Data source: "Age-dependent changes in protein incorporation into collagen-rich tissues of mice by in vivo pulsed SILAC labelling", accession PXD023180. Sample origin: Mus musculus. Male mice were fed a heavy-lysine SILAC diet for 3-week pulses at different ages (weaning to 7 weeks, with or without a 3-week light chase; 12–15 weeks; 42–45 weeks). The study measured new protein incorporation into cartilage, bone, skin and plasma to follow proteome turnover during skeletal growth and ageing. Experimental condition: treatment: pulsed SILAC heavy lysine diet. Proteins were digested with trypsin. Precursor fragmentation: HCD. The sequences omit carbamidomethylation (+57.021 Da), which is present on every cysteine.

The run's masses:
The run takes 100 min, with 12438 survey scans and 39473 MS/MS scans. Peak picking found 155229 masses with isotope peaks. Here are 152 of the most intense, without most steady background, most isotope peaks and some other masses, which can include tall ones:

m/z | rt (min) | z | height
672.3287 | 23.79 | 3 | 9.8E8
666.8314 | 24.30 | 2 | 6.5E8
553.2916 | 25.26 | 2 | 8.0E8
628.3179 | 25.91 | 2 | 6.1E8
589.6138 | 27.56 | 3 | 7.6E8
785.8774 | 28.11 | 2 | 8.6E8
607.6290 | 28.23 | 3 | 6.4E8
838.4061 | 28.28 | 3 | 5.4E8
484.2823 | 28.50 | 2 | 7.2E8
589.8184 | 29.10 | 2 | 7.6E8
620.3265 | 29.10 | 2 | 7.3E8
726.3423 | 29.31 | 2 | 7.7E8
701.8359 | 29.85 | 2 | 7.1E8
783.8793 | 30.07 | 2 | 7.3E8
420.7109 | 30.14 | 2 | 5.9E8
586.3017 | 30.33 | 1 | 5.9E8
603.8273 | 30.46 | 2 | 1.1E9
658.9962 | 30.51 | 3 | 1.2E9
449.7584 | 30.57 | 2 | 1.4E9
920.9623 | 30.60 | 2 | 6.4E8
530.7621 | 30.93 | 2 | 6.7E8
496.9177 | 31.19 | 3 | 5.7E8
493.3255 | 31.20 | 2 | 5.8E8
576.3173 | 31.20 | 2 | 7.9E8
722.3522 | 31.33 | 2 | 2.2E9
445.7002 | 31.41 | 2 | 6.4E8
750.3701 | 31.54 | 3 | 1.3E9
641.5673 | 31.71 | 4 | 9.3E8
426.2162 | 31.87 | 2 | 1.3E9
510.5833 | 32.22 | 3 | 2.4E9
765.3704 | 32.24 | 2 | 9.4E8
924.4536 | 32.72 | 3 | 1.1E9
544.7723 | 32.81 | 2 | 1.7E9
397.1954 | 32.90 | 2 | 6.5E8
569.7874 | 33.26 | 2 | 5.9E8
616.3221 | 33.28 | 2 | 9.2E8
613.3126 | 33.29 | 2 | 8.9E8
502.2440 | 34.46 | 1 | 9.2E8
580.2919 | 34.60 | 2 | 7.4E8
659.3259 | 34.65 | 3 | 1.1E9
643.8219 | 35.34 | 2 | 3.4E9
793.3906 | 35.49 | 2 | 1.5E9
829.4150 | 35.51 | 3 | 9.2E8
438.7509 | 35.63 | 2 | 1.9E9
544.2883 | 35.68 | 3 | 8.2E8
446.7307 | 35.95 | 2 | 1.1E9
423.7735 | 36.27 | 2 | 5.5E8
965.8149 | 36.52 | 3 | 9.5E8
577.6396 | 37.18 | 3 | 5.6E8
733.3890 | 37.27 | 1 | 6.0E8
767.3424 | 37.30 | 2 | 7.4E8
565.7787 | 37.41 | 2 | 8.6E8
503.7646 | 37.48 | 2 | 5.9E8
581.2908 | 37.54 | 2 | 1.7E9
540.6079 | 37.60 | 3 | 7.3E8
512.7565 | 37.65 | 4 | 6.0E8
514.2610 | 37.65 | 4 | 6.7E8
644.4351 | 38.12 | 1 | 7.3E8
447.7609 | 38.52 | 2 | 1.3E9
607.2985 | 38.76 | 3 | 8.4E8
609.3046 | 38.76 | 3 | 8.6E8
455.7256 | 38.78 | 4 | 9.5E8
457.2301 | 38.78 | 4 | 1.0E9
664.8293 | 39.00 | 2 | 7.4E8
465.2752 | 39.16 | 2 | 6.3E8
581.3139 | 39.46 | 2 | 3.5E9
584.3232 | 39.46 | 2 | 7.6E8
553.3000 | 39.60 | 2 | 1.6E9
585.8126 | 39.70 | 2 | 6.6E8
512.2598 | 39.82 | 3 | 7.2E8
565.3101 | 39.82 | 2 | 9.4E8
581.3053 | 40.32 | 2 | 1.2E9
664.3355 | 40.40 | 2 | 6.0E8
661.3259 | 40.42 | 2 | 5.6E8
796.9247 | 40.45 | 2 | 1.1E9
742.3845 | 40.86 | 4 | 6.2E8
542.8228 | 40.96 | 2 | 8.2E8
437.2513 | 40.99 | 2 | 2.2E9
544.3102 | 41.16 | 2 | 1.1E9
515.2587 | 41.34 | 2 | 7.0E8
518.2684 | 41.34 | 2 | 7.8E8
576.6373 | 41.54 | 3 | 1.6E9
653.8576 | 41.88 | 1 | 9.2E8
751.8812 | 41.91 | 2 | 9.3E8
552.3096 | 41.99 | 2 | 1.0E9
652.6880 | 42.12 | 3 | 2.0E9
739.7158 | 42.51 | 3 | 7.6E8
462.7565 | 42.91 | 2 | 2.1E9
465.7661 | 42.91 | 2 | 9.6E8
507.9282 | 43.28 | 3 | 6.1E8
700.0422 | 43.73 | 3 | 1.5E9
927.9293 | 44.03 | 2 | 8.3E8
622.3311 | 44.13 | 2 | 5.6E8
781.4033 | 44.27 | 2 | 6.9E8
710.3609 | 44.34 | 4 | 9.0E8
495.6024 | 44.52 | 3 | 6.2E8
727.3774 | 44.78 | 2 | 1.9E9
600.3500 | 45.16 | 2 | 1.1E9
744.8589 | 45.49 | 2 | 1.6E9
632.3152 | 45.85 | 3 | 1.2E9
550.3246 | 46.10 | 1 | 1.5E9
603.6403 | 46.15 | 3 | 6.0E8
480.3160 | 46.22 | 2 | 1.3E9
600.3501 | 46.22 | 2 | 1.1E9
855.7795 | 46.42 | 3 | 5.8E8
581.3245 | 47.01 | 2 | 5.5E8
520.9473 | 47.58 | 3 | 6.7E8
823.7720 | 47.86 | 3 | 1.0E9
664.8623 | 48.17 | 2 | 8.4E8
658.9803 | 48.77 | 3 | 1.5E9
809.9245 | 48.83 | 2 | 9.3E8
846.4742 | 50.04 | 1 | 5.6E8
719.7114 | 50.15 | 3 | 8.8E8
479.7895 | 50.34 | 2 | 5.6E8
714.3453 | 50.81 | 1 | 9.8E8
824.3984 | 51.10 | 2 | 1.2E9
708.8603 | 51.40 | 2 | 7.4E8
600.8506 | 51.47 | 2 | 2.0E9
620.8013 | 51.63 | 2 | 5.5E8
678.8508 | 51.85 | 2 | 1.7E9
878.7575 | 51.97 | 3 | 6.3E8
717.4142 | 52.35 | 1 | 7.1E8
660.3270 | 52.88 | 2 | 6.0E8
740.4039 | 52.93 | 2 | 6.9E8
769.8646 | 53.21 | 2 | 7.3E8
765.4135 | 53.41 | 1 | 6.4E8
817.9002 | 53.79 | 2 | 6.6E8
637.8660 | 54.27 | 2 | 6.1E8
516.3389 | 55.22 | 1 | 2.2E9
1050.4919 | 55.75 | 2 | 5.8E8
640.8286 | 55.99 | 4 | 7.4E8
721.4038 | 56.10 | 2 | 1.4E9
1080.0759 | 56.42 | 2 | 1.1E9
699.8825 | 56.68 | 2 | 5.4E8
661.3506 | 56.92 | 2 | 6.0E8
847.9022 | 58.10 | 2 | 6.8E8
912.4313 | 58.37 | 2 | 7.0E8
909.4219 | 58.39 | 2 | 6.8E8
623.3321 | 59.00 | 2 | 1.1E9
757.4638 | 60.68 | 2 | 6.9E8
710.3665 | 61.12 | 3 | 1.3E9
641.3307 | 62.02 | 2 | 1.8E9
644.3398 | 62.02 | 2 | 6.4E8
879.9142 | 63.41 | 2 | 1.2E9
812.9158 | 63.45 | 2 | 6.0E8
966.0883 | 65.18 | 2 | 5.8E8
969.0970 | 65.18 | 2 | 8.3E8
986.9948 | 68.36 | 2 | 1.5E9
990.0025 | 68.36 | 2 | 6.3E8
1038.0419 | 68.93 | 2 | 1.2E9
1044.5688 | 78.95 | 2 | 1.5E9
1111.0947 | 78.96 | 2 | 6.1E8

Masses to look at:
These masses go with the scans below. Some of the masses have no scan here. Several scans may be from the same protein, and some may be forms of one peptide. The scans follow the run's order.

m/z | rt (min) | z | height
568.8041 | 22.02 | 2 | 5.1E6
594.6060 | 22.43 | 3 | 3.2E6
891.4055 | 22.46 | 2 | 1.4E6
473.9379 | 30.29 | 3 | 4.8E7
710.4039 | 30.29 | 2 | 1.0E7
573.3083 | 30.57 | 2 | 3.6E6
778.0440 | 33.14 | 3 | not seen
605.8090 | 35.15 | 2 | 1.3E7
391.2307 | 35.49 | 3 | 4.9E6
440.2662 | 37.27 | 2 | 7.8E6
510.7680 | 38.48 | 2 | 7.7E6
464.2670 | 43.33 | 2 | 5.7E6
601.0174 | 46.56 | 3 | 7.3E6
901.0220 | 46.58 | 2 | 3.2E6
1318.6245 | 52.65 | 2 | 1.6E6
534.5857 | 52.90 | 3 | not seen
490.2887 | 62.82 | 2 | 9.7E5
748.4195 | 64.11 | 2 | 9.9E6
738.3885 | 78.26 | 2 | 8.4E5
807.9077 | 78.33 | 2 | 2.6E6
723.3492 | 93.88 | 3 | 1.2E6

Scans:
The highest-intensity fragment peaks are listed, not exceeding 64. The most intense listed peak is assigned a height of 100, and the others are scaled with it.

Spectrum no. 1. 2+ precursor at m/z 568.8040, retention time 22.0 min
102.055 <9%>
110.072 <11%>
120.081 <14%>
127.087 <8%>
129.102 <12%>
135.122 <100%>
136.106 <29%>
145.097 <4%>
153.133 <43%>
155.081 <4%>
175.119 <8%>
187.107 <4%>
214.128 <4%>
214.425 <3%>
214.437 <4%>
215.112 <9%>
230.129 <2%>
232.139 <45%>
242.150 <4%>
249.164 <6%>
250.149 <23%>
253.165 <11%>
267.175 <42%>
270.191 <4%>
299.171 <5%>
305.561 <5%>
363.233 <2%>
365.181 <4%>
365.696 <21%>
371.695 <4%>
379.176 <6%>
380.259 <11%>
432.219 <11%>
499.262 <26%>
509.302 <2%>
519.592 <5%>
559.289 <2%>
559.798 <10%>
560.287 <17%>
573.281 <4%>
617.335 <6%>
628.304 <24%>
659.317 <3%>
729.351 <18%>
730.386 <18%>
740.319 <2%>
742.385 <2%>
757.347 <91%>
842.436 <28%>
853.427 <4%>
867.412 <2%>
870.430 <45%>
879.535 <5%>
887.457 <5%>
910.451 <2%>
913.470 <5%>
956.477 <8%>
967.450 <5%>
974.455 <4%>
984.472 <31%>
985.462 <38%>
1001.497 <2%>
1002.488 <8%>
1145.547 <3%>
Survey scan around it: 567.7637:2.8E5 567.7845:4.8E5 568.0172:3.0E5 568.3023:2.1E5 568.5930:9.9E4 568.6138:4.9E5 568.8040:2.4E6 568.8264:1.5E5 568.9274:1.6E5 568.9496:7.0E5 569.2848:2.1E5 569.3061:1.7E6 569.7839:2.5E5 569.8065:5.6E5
Match: K[Label:13C(6)]DVDAAYTNK[Label:13C(6)]
Estimated confidence: doubtful
Protein: Keratin, type II cytoskeletal 7 (Krt7, Q9DCV7) (or a close relative), if the peptide is right
Labelled peaks:
  135.122 y1-H2O
  136.106 y1-NH3
  153.133 y1
  232.139 b2-H2O
  249.164 y2-H2O
  250.149 b2
  267.175 y2
  559.798 precursor-H2O 2+
  560.287 precursor-NH3 2+
  842.436 a8
  870.430 b8
  887.457 y8
  956.477 a9
  967.450 b9-NH3
  984.472 b9
  985.462 y9-NH3
  1002.488 y9

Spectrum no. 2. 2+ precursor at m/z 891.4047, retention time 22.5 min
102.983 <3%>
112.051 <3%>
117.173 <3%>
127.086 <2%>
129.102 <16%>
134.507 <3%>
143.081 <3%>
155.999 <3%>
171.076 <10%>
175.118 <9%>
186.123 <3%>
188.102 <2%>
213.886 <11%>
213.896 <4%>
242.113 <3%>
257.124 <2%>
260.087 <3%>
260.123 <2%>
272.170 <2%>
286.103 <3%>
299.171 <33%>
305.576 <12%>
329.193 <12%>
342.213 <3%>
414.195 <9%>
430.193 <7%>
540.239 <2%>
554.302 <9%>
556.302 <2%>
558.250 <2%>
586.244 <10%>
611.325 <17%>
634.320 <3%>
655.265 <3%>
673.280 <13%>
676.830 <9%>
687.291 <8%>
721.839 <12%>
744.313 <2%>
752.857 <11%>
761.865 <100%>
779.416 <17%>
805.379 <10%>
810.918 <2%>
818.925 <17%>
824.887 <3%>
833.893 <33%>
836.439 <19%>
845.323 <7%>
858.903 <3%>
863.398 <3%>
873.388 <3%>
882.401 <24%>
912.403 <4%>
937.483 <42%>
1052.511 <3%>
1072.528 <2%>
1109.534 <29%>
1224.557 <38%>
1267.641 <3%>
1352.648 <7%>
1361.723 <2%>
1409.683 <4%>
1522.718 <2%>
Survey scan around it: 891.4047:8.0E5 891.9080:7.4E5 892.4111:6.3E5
Match: DGSP[Oxidation]GKDGDTGPAGPQGPR
Estimated confidence: fairly confident
Protein: Collagen, type XXII, alpha 1 (Col22a1, E9Q7P1)
Labelled peaks:
  143.081 int(P[Oxidation]G-CO)
  171.076 int(P[Oxidation]G)
  175.118 y1
  186.123 int(GK)
  260.087 b3
  272.170 y2
  299.171 int(P[Oxidation]GK)
  329.193 y3
  414.195 int(P[Oxidation]GKD)
  540.239 b6-H2O
  554.302 y5
  558.250 b6
  586.244 b13 2+
  611.325 y6
  655.265 b7-H2O
  673.280 b7
  676.830 y14 2+
  752.857 y16-H2O 2+
  761.865 y16 2+
  779.416 y8
  805.379 y17 2+
  824.887 y18-H2O 2+
  833.893 y18 2+
  836.439 y9
  845.323 b9
  882.401 precursor-H2O 2+
  937.483 y10
  1052.511 y11
  1109.534 y12
  1224.557 y13
  1352.648 y14
  1409.683 y15
  1522.718 y16

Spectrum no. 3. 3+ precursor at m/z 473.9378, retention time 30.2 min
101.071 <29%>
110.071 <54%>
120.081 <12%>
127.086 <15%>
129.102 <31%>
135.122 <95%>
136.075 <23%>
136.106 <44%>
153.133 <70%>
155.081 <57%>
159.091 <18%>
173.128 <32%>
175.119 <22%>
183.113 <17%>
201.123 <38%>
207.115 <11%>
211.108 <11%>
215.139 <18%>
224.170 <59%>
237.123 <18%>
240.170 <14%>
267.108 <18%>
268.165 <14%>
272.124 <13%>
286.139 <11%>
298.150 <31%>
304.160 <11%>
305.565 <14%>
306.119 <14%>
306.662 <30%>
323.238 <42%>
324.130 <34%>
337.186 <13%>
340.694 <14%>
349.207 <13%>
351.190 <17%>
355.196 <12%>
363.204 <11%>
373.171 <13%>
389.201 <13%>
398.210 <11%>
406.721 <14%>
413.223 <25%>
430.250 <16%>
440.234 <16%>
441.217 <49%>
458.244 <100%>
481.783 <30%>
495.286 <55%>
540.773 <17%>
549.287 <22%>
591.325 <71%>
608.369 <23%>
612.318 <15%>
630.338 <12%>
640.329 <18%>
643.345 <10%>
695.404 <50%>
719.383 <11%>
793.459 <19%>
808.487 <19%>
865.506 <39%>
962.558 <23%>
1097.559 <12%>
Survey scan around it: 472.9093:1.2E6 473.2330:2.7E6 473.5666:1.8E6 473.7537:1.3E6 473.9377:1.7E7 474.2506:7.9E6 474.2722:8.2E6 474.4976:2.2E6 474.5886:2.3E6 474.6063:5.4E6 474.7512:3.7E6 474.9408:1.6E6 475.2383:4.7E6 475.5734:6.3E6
Match: QMVVPGSLASPSLK[Label:13C(6)]
Estimated confidence: leaning
Protein: Oncostatin-M-specific receptor subunit beta (Osmr, O70458), if the peptide is right
Labelled peaks:
  101.071 a1
  135.122 y1-H2O
  136.106 y1-NH3
  153.133 y1
  272.124 int(SPS)
  355.196 int(PGSL)
  430.250 a4
  440.234 b4-H2O
  441.217 b4-NH3
  458.244 b4
  481.783 y10 2+
  608.369 y6
  612.318 b6
  808.487 y8
  865.506 y9
  962.558 y10

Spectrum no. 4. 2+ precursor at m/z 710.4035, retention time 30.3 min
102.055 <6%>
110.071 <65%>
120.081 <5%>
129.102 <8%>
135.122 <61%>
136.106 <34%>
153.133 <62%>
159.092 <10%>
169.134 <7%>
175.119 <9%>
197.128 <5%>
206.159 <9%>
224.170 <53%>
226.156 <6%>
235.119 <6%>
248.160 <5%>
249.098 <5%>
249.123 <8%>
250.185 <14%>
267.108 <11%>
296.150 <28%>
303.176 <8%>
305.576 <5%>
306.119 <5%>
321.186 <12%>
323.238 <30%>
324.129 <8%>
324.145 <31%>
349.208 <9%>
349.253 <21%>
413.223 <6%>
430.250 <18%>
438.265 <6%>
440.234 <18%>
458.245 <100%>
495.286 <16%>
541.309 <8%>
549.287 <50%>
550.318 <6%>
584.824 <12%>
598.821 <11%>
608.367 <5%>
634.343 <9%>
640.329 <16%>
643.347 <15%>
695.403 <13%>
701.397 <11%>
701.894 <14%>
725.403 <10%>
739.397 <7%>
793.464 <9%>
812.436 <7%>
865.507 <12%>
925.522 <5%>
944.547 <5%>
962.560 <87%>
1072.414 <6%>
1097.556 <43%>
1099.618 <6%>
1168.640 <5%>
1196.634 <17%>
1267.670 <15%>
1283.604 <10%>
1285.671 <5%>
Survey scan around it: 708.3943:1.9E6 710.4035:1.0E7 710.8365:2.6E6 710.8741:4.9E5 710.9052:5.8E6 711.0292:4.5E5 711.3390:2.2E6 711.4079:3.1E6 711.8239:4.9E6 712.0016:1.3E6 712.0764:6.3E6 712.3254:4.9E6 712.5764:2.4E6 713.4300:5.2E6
Match: QMVVPGSLASPSLK[Label:13C(6)]
Estimated confidence: doubtful
Protein: Oncostatin-M-specific receptor subunit beta (Osmr, O70458), if the peptide is right
Labelled peaks:
  135.122 y1-H2O
  136.106 y1-NH3
  153.133 y1
  430.250 a4
  440.234 b4-H2O
  458.245 b4
  608.367 y6
  701.397 precursor-H2O 2+
  701.894 precursor-NH3 2+
  812.436 b8
  865.507 y9
  944.547 y10-H2O
  962.560 y10
  1267.670 b13

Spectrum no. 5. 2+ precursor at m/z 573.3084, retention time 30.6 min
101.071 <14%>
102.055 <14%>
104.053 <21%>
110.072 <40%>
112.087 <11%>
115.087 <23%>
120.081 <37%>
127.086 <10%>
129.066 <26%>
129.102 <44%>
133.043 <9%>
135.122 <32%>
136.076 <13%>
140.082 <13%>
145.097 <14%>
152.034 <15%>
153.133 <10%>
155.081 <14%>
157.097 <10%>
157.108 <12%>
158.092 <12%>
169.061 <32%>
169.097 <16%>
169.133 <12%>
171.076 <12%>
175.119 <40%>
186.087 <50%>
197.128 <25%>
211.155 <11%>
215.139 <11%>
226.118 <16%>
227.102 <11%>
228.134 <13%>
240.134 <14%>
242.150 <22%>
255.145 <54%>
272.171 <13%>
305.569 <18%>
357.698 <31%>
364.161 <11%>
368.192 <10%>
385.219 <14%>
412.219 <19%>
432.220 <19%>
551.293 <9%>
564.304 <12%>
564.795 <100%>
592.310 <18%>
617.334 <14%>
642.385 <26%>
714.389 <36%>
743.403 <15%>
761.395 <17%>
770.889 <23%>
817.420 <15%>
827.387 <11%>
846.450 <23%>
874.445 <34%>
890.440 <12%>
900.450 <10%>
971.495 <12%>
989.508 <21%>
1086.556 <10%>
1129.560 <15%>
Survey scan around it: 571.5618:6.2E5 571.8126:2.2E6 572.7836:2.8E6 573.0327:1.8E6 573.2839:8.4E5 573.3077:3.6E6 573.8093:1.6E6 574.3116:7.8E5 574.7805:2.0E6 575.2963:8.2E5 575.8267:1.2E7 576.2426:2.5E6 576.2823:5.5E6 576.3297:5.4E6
Match: RVELSTGMPR
Estimated confidence: confident
Protein: Serine/arginine-rich splicing factor 7 (Srsf7, Q8BL97)
Labelled peaks:
  102.055 Imm-E
  104.053 Imm-M
  112.087 Imm-R-NH3
  157.108 y1-H2O
  158.092 y1-NH3
  175.119 y1
  255.145 y2-NH3
  272.171 y2
  368.192 b3-NH3
  385.219 b3
  564.304 precursor-H2O 2+
  564.795 precursor-NH3 2+
  743.403 b7
  761.395 y7
  846.450 a8
  874.445 b8
  890.440 y8
  971.495 b9
  989.508 y9

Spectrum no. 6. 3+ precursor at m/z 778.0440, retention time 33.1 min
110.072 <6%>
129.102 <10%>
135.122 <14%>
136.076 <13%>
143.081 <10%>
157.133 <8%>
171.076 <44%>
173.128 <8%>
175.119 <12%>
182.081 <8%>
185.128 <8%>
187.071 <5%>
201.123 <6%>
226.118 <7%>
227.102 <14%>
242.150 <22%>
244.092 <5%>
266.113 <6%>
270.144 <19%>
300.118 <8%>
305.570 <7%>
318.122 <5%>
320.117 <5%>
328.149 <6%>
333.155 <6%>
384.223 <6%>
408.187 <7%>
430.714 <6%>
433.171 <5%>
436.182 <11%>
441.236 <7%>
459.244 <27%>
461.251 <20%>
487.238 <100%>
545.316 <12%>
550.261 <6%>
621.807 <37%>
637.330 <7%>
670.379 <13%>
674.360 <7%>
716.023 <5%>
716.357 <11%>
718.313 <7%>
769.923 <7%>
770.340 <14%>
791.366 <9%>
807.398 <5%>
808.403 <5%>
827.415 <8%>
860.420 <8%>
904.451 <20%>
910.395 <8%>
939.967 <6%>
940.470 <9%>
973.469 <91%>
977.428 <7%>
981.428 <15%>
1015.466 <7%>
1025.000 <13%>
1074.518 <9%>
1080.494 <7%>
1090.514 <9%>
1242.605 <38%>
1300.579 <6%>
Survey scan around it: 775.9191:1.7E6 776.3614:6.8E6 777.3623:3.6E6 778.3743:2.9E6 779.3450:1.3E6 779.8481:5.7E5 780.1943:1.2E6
Match: EGPP[Oxidation]GPQGPSGIP[Oxidation]GVP[Oxidation]GEEGKQGR
Estimated confidence: tentative
Protein: Collagen, type XXII, alpha 1 (Col22a1, E9Q7P1), if the peptide is right
Labelled peaks:
  143.081 int(P[Oxidation]G-CO)
  171.076 int(P[Oxidation]G)
  175.119 y1
  187.071 b2
  226.118 int(PQ)
  266.113 b3-H2O
  270.144 int(P[Oxidation]GV)
  300.118 int(P[Oxidation]GE)
  430.714 y8 2+
  436.182 b5-H2O
  487.238 y9 2+
  545.316 y5
  550.261 int(PP[Oxidation]GPQG)
  621.807 y12 2+
  674.360 y6
  716.023 y22 3+
  716.357 y22 3+ isotope
  718.313 b8-H2O
  827.415 y17 2+
  860.420 y8
  939.967 y19 2+
  940.470 y19 2+ isotope
  973.469 y9
  977.428 b11
  1025.000 y21 2+
  1090.514 b12
  1242.605 y12

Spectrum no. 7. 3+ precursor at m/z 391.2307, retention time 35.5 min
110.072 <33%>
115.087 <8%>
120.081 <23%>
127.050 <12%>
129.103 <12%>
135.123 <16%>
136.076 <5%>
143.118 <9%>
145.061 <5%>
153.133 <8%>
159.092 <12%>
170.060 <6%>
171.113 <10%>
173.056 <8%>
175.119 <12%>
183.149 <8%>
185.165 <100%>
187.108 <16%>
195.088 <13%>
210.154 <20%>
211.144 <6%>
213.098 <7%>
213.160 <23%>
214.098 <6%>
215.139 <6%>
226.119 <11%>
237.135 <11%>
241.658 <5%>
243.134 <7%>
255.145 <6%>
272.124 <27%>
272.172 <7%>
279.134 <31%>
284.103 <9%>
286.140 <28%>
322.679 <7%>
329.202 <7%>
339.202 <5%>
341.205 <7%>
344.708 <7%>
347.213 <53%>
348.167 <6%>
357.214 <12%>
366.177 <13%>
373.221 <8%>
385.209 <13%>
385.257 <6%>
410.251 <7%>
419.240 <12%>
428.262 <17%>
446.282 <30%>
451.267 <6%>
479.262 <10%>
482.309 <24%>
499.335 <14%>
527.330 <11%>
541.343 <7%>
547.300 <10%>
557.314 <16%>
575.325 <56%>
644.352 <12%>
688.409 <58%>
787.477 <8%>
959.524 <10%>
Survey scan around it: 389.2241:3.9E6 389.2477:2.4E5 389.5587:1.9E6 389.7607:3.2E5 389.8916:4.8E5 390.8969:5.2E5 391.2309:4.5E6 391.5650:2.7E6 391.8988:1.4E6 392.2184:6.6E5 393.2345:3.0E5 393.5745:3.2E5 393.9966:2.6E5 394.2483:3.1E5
Match: VLGDVIEVHGK[Label:13C(6)]
Estimated confidence: confident
Protein: Alpha-crystallin B chain (Cryab, P23927)
Labelled peaks:
  110.072 Imm-H
  135.123 y1-H2O
  143.118 int(LG-CO)
  145.061 int(GD-CO)
  153.133 y1
  171.113 int(LG)
  173.056 int(GD)
  185.165 a2
  195.088 int(HG)
  210.154 y2
  213.160 b2
  215.139 int(IE-CO)
  237.135 int(VH)
  243.134 int(IE)
  272.124 int(GDV)
  286.140 int(LGD)
  329.202 y3-H2O
  344.708 y6 2+
  347.213 y3
  348.167 int(EVH-H2O)
  357.214 a4
  366.177 int(EVH)
  385.209 b4
  446.282 y4
  479.262 int(IEVH)
  557.314 y5-H2O
  575.325 y5
  688.409 y6
  787.477 y7
  959.524 y9

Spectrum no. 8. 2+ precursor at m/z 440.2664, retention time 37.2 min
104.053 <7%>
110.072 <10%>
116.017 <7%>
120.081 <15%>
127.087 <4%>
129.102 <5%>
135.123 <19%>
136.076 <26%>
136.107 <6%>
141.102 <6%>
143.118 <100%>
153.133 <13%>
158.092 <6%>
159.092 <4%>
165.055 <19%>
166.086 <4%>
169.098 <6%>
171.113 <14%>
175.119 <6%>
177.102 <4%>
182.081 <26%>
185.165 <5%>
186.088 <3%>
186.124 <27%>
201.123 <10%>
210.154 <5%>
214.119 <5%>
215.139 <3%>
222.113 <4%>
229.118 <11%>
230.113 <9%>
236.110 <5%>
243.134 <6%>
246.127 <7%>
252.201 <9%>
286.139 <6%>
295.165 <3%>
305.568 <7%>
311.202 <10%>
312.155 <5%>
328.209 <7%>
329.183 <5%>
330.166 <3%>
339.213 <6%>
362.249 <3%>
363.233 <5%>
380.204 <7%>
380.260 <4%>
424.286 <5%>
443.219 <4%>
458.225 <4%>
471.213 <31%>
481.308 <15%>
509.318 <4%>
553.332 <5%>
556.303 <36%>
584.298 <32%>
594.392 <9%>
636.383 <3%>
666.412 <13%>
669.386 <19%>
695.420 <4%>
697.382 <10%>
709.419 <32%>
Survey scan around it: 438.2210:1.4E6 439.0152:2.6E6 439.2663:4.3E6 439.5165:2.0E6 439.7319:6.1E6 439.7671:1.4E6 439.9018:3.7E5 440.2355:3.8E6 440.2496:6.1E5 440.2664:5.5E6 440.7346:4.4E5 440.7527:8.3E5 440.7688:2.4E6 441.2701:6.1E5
Match: GIDLTQVK[Label:13C(6)]
Estimated confidence: confident
Protein: Dihydrolipoyllysine-residue acetyltransferase component of pyruvate dehydrogenase complex, mitochondrial (Dlat, Q8BMF4)
Labelled peaks:
  135.123 y1-H2O
  136.107 y1-NH3
  143.118 a2
  153.133 y1
  171.113 b2
  252.201 y2
  286.139 b3
  312.155 int(DLT-H2O)
  329.183 int(TQV)
  330.166 int(DLT)
  362.249 y3-H2O
  363.233 y3-NH3
  380.260 y3
  458.225 int(DLTQ)
  481.308 y4
  594.392 y5
  709.419 y6

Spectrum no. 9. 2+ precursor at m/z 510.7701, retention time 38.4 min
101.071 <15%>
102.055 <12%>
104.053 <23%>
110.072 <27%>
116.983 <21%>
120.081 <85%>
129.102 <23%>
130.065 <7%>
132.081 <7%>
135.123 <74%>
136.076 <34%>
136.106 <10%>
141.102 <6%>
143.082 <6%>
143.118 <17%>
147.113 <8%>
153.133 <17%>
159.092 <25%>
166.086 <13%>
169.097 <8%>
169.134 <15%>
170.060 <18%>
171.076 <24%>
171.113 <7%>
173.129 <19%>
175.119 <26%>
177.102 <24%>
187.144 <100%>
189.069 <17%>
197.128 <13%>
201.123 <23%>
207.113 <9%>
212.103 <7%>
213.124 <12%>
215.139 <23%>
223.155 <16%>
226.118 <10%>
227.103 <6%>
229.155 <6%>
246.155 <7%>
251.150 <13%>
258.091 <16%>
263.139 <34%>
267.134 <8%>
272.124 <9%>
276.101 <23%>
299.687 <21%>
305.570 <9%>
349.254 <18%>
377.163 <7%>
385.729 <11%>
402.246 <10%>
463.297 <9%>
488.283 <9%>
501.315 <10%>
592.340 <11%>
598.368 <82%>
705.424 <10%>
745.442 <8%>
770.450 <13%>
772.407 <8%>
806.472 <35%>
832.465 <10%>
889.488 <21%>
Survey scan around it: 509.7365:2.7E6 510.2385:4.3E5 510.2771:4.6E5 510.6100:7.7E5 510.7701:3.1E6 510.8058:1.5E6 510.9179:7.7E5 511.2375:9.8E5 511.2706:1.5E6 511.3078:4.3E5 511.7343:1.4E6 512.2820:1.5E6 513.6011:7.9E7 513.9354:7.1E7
Match: MGSFPVVQR
Estimated confidence: confident
Protein: Collagen, type XXII, alpha 1 (Col22a1, E9Q7P1)
Labelled peaks:
  101.071 Imm-Q
  104.053 Imm-M
  120.081 Imm-F
  175.119 y1
  189.069 b2
  258.091 b3-H2O
  276.101 b3
  299.687 y5 2+
  402.246 y3
  501.315 y4
  598.368 y5
  745.442 y6
  832.465 y7
  889.488 y8

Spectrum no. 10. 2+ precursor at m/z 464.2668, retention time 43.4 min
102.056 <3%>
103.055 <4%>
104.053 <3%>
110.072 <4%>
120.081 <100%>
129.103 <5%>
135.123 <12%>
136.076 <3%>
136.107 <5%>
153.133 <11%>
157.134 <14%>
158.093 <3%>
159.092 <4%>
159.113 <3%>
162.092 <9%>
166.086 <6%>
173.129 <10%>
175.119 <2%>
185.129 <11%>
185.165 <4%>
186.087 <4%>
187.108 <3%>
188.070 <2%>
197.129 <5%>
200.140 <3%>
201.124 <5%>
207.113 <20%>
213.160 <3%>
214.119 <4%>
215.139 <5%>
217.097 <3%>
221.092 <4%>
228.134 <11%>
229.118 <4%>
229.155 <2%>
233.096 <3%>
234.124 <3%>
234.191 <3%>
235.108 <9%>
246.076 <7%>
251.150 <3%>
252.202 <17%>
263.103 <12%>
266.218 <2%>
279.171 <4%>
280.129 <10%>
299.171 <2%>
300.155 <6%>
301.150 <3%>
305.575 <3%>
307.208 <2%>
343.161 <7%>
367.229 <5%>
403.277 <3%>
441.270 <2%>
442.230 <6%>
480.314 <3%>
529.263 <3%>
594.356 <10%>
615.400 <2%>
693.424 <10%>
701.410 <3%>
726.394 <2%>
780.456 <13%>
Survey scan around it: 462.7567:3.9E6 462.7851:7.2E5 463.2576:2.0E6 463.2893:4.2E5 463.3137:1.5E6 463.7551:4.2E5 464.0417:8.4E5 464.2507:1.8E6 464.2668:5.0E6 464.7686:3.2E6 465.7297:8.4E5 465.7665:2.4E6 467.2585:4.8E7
Match: FSVNLDVK[Label:13C(6)]
Estimated confidence: confident
Protein: Alpha-crystallin B chain (Cryab, P23927)
Labelled peaks:
  120.081 Imm-F
  135.123 y1-H2O
  136.107 y1-NH3
  153.133 y1
  159.113 int(SV-CO)
  187.108 int(SV)
  200.140 int(NL-CO)
  201.124 int(LD-CO)
  207.113 a2
  214.119 int(VN)
  217.097 b2-H2O
  228.134 int(NL)
  229.118 int(LD)
  234.191 y2-H2O
  235.108 b2
  252.202 y2
  301.150 int(SVN)
  343.161 int(NLD)
  367.229 y3
  442.230 int(VNLD)
  480.314 y4
  594.356 y5
  693.424 y6
  780.456 y7

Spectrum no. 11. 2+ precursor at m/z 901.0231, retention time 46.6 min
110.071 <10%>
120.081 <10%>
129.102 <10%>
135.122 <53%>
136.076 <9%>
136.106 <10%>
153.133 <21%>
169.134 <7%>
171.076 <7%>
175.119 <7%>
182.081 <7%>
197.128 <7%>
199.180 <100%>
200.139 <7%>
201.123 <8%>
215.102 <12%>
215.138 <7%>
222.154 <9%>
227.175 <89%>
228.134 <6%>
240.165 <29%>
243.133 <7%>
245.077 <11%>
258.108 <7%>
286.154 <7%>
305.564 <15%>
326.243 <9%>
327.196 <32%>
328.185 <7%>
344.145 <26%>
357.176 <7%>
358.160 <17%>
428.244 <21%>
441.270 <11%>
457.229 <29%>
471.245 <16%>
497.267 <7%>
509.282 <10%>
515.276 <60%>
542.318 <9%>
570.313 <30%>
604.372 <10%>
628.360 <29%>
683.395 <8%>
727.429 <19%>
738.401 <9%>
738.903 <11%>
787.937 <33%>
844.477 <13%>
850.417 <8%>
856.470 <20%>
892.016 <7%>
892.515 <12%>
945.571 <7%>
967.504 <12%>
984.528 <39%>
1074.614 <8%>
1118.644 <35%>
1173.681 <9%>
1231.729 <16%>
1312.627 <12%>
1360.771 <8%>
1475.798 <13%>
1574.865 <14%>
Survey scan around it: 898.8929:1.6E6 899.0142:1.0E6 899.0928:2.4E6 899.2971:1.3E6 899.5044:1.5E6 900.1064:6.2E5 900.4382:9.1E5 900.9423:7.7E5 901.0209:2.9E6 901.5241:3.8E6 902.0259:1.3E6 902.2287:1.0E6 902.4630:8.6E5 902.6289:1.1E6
Match: IIVDELK[Label:13C(6)]QEVISTSSK[Label:13C(6)]
Estimated confidence: confident
Protein: Small ribosomal subunit protein RACK1 (Rack1, P68040)
Labelled peaks:
  135.122 y1-H2O
  136.106 y1-NH3
  153.133 y1
  199.180 a2
  201.123 int(IS)
  215.102 int(VD)
  215.138 int(EL-CO)
  222.154 y2-H2O
  227.175 b2
  240.165 y2
  243.133 int(EL)
  245.077 int(DE)
  258.108 int(QE)
  326.243 b3
  327.196 y3
  328.185 int(IVD)
  344.145 int(VDE)
  357.176 int(QEV)
  358.160 int(DEL)
  428.244 y4
  441.270 b4
  457.229 int(IVDE)
  497.267 y5-H2O
  515.276 y5
  542.318 a5
  570.313 b5
  628.360 y6
  683.395 b6
  727.429 y7
  738.401 y13 2+
  738.903 y13 2+ isotope
  787.937 y14 2+
  844.477 y15 2+
  856.470 y8
  892.016 precursor-H2O 2+
  892.515 precursor-NH3 2+
  945.571 b8
  967.504 y9-NH3
  984.528 y9
  1074.614 b9
  1118.644 y10
  1173.681 b10
  1231.729 y11
  1360.771 y12
  1475.798 y13
  1574.865 y14

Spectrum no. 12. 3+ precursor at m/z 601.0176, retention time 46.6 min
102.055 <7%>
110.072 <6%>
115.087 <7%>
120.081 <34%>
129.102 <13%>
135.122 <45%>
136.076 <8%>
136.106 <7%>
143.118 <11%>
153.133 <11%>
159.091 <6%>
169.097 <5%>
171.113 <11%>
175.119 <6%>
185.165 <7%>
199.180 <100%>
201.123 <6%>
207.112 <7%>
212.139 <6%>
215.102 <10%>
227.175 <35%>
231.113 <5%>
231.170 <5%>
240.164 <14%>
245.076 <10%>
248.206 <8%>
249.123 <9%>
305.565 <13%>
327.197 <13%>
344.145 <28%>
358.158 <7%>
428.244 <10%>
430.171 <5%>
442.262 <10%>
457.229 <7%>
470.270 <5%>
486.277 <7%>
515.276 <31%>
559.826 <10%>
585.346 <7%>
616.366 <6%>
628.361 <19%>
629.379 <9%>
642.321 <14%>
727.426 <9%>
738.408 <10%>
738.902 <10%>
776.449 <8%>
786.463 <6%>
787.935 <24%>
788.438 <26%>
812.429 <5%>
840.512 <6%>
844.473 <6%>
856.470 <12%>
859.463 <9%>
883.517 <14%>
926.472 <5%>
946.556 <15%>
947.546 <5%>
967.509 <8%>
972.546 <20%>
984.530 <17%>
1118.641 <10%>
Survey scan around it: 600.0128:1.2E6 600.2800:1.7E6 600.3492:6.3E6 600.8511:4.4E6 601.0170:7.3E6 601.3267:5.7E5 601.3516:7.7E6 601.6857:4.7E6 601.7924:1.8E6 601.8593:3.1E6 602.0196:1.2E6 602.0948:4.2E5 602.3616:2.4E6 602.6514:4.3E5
The same neutral mass as scan 11, at another charge and at about the same time. The peaks in common include scan 11's y6, y7, y8, y9, y10, y13 2+, y14 2+ and y15 2+.
Match: IIVDELK[Label:13C(6)]QEVISTSSK[Label:13C(6)]
Estimated confidence: confident
Protein: Small ribosomal subunit protein RACK1 (Rack1, P68040)
Labelled peaks:
  102.055 Imm-E
  135.122 y1-H2O
  136.106 y1-NH3
  153.133 y1
  199.180 a2
  201.123 int(IS)
  215.102 int(VD)
  227.175 b2
  240.164 y2
  245.076 int(DE)
  248.206 int(LK[Label:13C(6)])
  327.197 y3
  344.145 int(VDE)
  358.158 int(DEL)
  428.244 y4
  457.229 int(IVDE)
  515.276 y5
  559.826 y10 2+
  616.366 y11 2+
  628.361 y6
  727.426 y7
  738.408 y13 2+
  787.935 y14 2+
  788.438 y14 2+ isotope
  844.473 y15 2+
  856.470 y8
  967.509 y9-NH3
  984.530 y9
  1118.641 y10

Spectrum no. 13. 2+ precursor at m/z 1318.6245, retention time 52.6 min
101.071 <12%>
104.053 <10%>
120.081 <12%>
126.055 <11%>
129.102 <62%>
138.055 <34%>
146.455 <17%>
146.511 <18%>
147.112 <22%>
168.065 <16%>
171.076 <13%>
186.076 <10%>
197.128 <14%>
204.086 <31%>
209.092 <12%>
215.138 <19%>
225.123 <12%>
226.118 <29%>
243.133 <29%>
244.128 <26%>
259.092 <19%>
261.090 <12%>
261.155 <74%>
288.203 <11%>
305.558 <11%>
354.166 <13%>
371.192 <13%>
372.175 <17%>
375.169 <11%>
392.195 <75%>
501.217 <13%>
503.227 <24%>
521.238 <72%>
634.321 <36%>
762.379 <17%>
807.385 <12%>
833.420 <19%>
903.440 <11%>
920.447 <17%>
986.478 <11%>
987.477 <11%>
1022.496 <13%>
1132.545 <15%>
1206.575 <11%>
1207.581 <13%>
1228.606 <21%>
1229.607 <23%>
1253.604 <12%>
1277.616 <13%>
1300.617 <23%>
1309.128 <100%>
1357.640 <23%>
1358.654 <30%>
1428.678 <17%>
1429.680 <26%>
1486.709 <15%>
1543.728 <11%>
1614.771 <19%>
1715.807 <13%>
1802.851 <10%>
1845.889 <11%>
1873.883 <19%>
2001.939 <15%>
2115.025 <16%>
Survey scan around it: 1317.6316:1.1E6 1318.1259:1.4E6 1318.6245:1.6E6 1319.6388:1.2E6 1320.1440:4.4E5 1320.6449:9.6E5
Match: ELEEISERLEEAGGATSAQVEM[Oxidation]NK
Estimated confidence: fairly confident
Protein: Myosin-8 (Myh8, P13542)
Labelled peaks:
  101.071 Imm-Q
  104.053 Imm-M
  129.102 y1-H2O
  147.112 y1
  215.138 a2
  225.123 b2-H2O
  243.133 b2
  244.128 y2-NH3
  261.155 y2
  354.166 b3-H2O
  372.175 b3
  501.217 b4
  807.385 b15 2+
  986.478 b8
  987.477 b8 isotope
  1228.606 b10
  1229.607 b10 isotope
  1357.640 b11
  1358.654 b11 isotope
  1428.678 b12
  1429.680 b12 isotope

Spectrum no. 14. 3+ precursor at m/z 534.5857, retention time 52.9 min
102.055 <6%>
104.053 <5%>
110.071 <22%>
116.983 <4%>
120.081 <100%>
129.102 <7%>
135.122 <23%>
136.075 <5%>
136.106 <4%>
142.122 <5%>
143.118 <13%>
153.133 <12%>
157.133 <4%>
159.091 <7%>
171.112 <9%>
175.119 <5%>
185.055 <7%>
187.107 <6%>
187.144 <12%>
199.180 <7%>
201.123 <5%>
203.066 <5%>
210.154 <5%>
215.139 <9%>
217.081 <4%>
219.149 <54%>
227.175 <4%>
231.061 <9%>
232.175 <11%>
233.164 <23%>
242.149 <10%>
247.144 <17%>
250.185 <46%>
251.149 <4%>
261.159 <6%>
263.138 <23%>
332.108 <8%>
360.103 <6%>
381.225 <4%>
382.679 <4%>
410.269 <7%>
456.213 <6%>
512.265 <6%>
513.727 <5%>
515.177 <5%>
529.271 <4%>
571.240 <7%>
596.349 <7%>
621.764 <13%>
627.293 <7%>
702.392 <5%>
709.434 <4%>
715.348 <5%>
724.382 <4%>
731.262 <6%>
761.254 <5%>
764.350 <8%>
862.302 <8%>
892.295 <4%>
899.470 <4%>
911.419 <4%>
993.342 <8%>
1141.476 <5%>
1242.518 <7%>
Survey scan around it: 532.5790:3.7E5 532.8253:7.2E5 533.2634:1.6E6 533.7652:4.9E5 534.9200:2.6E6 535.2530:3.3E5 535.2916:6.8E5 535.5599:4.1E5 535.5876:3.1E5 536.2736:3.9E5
Match: VFITDDFHDMMPK[Label:13C(6)]
Estimated confidence: confident
Protein: Endoplasmin (Hsp90b1, P08113)
Labelled peaks:
  104.053 Imm-M
  110.071 Imm-H
  120.081 Imm-F
  135.122 y1-H2O
  136.106 y1-NH3
  153.133 y1
  187.144 int(IT-CO)
  203.066 int(DD-CO)
  215.139 int(IT)
  217.081 int(TD)
  219.149 a2
  231.061 int(DD)
  232.175 y2-H2O
  233.164 int(FI-CO)
  247.144 b2
  250.185 y2
  261.159 int(FI)
  332.108 int(TDD)
  381.225 y3
  382.679 y6 2+
  456.213 y7 2+
  512.265 y4
  513.727 y8 2+
  515.177 int(HDMM)
  571.240 y9 2+
  621.764 y10 2+
  627.293 y5
  764.350 y6
  911.419 y7
  1141.476 y9
  1242.518 y10

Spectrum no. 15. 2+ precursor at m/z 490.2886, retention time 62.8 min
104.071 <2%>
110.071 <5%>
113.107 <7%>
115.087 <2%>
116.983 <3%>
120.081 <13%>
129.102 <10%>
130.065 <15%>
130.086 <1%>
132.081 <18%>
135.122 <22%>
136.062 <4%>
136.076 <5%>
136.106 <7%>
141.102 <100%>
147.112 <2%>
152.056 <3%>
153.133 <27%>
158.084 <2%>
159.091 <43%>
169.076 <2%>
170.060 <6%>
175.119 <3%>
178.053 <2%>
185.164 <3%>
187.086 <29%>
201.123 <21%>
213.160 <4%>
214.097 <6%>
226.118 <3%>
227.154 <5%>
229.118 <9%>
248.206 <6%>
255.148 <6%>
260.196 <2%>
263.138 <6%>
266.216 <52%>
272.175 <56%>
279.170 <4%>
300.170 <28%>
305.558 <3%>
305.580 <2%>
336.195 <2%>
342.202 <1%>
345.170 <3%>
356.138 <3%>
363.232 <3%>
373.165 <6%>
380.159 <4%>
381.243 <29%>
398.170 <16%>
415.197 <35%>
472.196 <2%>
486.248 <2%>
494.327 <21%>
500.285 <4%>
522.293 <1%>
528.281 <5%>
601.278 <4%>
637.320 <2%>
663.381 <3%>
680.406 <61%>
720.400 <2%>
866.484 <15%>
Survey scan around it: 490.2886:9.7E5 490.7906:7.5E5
Match: LWWLDLK[Label:13C(6)]
Estimated confidence: confident
Protein: Hemopexin (Hpx, Q91X72)
Labelled peaks:
  135.122 y1-H2O
  136.106 y1-NH3
  153.133 y1
  159.091 Imm-W
  201.123 int(LD-CO)
  229.118 int(LD)
  248.206 y2-H2O
  266.216 y2
  272.175 a2
  300.170 b2
  342.202 int(LDL)
  345.170 int(WW-CO)
  363.232 y3-H2O
  373.165 int(WW)
  381.243 y3
  415.197 int(WLD)
  486.248 b3
  494.327 y4
  528.281 int(WLDL)
  601.278 int(WWLD)
  663.381 y5-NH3
  680.406 y5
  866.484 y6

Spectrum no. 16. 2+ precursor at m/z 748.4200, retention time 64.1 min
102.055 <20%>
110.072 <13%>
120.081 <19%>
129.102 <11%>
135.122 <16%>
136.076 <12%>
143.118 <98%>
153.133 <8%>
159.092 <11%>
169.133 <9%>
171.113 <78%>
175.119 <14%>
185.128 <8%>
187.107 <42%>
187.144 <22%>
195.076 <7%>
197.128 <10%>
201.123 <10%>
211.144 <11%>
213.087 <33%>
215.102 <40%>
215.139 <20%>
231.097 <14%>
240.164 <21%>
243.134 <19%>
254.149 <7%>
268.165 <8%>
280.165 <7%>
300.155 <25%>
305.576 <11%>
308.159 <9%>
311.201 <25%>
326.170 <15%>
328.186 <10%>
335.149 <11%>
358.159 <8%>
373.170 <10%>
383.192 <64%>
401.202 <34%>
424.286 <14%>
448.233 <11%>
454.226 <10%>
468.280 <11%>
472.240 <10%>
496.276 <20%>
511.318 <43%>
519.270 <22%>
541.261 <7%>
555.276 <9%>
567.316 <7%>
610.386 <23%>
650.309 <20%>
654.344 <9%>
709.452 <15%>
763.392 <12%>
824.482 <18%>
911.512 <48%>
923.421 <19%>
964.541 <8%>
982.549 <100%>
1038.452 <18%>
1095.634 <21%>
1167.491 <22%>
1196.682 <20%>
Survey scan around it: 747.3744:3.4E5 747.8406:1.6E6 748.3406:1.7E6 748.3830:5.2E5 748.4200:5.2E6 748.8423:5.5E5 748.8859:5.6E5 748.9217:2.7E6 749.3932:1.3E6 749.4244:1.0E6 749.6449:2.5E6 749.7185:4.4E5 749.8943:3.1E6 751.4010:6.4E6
Match: GLETIASDVVSLASK[Label:13C(6)]
Estimated confidence: confident
Protein: Dihydrolipoyllysine-residue acetyltransferase component of pyruvate dehydrogenase complex, mitochondrial (Dlat, Q8BMF4)
Labelled peaks:
  102.055 Imm-E
  135.122 y1-H2O
  143.118 a2
  153.133 y1
  171.113 b2
  185.128 int(IA)
  187.107 int(VS)
  187.144 int(TI-CO)
  197.128 int(TI-H2O)
  201.123 int(SL)
  213.087 int(ET-H2O)
  215.102 int(DV)
  215.139 int(TI)
  231.097 int(ET)
  240.164 y2
  243.134 int(LE)
  300.155 b3
  311.201 y3
  373.170 int(ASDV)
  383.192 b4-H2O
  401.202 b4
  424.286 y4
  496.276 b5-H2O
  511.318 y5
  567.316 b6-H2O
  610.386 y6
  654.344 b7-H2O
  709.452 y7
  824.482 y8
  911.512 y9
  964.541 y10-H2O
  982.549 y10
  1095.634 y11
  1196.682 y12

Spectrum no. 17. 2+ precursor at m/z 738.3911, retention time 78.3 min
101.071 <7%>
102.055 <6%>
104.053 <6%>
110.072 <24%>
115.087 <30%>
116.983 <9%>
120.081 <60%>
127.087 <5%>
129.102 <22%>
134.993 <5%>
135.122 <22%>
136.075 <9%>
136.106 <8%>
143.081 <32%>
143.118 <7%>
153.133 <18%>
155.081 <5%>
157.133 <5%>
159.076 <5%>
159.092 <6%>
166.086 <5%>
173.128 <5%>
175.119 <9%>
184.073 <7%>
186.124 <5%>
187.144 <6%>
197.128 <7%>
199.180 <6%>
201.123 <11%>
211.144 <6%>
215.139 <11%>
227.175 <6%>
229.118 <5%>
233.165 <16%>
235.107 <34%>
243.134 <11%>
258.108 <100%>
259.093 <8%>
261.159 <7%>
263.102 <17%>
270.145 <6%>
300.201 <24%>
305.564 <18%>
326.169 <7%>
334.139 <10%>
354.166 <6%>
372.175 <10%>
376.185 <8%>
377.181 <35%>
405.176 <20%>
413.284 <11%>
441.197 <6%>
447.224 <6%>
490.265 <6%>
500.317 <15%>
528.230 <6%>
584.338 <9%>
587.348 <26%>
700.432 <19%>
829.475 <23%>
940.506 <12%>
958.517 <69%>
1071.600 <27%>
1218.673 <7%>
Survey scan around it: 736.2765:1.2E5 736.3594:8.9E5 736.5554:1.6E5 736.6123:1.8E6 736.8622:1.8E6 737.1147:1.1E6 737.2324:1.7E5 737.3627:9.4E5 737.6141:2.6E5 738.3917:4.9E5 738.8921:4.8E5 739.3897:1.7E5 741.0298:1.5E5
Match: AADFIEELSSLFK[Label:13C(6)]
Estimated confidence: confident
Protein: Myopalladin (Mypn, Q5DTJ9)
Labelled peaks:
  102.055 Imm-E
  115.087 a2
  120.081 Imm-F
  135.122 y1-H2O
  136.106 y1-NH3
  143.081 b2
  153.133 y1
  173.128 int(LS-CO)
  201.123 int(LS)
  215.139 int(IE-CO)
  233.165 int(FI-CO)
  235.107 int(DF-CO)
  243.134 int(IE)
  258.108 b3
  259.093 int(EE)
  261.159 int(FI)
  263.102 int(DF)
  300.201 y2
  334.139 int(ADF)
  354.166 int(IEE-H2O)
  372.175 int(IEE)
  376.185 int(DFI)
  377.181 a4
  405.176 b4
  413.284 y3
  447.224 int(ADFI)
  500.317 y4
  587.348 y5
  700.432 y6
  829.475 y7
  940.506 y8-H2O
  958.517 y8
  1071.600 y9
  1218.673 y10

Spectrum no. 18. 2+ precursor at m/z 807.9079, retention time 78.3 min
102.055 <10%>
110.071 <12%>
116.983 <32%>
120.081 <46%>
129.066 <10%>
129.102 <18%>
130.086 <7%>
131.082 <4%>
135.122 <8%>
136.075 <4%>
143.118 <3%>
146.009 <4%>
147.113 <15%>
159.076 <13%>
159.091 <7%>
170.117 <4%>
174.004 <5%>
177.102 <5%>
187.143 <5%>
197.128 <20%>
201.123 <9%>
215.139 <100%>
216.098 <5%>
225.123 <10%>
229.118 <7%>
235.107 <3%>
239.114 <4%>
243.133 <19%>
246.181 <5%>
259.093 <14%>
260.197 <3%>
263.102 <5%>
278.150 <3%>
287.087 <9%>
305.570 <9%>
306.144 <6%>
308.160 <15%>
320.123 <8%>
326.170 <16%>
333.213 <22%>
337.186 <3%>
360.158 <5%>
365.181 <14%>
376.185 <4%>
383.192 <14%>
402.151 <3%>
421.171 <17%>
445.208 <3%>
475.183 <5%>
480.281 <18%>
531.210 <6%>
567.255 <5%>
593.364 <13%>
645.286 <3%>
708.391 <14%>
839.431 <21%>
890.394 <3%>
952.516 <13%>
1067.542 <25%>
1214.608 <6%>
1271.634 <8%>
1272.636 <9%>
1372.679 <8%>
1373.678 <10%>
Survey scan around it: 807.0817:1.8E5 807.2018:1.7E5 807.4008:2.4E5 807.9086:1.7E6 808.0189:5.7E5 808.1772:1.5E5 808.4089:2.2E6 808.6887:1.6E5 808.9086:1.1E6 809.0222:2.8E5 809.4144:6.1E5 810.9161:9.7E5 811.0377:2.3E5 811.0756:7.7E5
Match: EITGFDLMDLFSVK
Estimated confidence: confident
Protein: Collagen, type XXII, alpha 1 (Col22a1, E9Q7P1)
Labelled peaks:
  102.055 a1
  120.081 Imm-F
  129.102 y1-H2O
  130.086 y1-NH3
  131.082 int(TG-CO)
  147.113 y1
  159.076 int(TG)
  201.123 int(DL-CO)
  215.139 a2
  225.123 b2-H2O
  229.118 int(DL)
  235.107 int(FS)
  243.133 b2
  246.181 y2
  263.102 int(FD)
  306.144 int(TGF)
  320.123 int(GFD)
  326.170 b3-H2O
  333.213 y3
  360.158 int(DLM)
  376.185 int(FDL)
  383.192 b4-H2O
  421.171 int(TGFD)
  475.183 int(DLMD)
  480.281 y4
  593.364 y5
  645.286 b6-H2O
  708.391 y6
  839.431 y7
  952.516 y8
  1067.542 y9
  1214.608 y10
  1271.634 y11
  1272.636 y11 isotope
  1372.679 y12
  1373.678 y12 isotope

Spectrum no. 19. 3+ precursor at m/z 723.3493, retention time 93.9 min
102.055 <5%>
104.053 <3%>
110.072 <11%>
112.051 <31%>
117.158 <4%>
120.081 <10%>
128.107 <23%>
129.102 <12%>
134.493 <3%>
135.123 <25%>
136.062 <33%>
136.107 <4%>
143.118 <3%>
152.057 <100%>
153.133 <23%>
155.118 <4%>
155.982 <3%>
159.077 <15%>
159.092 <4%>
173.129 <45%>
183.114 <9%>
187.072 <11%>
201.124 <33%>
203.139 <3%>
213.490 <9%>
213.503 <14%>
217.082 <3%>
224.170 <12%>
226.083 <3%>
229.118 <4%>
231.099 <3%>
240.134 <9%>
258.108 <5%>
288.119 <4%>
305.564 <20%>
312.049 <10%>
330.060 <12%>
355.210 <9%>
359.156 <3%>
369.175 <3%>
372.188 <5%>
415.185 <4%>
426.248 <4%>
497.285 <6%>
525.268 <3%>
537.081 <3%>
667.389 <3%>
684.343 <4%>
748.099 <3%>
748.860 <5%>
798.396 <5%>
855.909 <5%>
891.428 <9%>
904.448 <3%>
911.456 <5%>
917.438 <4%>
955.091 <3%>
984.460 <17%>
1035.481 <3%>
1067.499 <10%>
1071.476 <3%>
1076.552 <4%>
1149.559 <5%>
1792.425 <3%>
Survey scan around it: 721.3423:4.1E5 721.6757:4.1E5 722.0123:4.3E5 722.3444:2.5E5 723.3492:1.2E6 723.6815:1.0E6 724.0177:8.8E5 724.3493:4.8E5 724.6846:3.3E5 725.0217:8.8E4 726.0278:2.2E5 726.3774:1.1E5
Match: VTGEADVEFATHEDAVAAMAK[Label:13C(6)]
Estimated confidence: confident
Protein: Heterogeneous nuclear ribonucleoprotein H2 (Hnrnph2, P70333)
Labelled peaks:
  102.055 Imm-E
  104.053 Imm-M
  110.072 Imm-H
  120.081 Imm-F
  135.123 y1-H2O
  136.107 y1-NH3
  153.133 y1
  173.129 a2
  183.114 b2-H2O
  201.124 b2
  224.170 y2
  240.134 b3-H2O
  258.108 int(GEA)
  288.119 int(TGE)
  355.210 y3
  359.156 int(TGEA)
  369.175 b4-H2O
  415.185 int(EADV)
  426.248 y4
  497.285 y5
  667.389 y7
  684.343 y13 2+
  748.860 y14 2+
  798.396 y15 2+
  855.909 y16 2+
  891.428 y17 2+
  911.456 y9
  984.460 y19 2+
  1149.559 y11

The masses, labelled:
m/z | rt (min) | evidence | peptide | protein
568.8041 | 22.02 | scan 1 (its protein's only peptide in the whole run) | K[Label:13C(6)]DVDAAYTNK[Label:13C(6)] (only a guess) | Krt7 (or a close relative), if the peptide is right (rests on one peptide)
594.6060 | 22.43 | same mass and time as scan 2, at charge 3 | DGSP[Oxidation]GKDGDTGPAGPQGPR | Col22a1
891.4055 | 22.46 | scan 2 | DGSP[Oxidation]GKDGDTGPAGPQGPR | Col22a1
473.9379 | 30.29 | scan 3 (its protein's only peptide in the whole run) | QMVVPGSLASPSLK[Label:13C(6)] (uncertain) | Osmr, if the peptide is right (rests on one peptide)
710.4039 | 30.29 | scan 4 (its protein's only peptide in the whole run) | QMVVPGSLASPSLK[Label:13C(6)] (only a guess) | Osmr, if the peptide is right (rests on one peptide)
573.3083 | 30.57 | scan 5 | RVELSTGMPR | Srsf7
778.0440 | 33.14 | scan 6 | EGPP[Oxidation]GPQGPSGIP[Oxidation]GVP[Oxidation]GEEGKQGR (only a guess) | Col22a1, if the peptide is right
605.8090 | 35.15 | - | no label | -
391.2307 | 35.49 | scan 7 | VLGDVIEVHGK[Label:13C(6)] | Cryab
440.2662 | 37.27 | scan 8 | GIDLTQVK[Label:13C(6)] | Dlat
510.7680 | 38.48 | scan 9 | MGSFPVVQR | Col22a1
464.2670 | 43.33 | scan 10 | FSVNLDVK[Label:13C(6)] | Cryab
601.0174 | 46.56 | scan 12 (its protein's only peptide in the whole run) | IIVDELK[Label:13C(6)]QEVISTSSK[Label:13C(6)] | Rack1 (rests on one peptide)
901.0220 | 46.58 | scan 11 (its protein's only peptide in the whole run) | IIVDELK[Label:13C(6)]QEVISTSSK[Label:13C(6)] | Rack1 (rests on one peptide)
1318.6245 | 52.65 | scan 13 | ELEEISERLEEAGGATSAQVEM[Oxidation]NK | Myh8
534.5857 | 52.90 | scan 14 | VFITDDFHDMMPK[Label:13C(6)] | Hsp90b1
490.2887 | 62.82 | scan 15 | LWWLDLK[Label:13C(6)] | Hpx
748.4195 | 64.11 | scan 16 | GLETIASDVVSLASK[Label:13C(6)] | Dlat
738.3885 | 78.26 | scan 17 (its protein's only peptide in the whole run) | AADFIEELSSLFK[Label:13C(6)] | Mypn (rests on one peptide)
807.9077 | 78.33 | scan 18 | EITGFDLMDLFSVK | Col22a1
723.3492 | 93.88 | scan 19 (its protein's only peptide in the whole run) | VTGEADVEFATHEDAVAAMAK[Label:13C(6)] | Hnrnph2 (rests on one peptide)

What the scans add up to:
- Scans 2, 9 and 18: 3 peptides of Collagen, type XXII, alpha 1 (Col22a1, E9Q7P1). These scans cover residues 251-264, 281-289 and 1289-1307 of its 1613 residues. Scan 6 may belong here too.
- Scans 7 and 10: 2 peptides of Alpha-crystallin B chain (Cryab, P23927). These scans cover residues 75-82 and 93-103 of its 175 residues.
- Scans 8 and 16: 2 peptides of Dihydrolipoyllysine-residue acetyltransferase component of pyruvate dehydrogenase complex, mitochondrial (Dlat, Q8BMF4). These scans cover residues 364-371 and 528-542 of its 642 residues.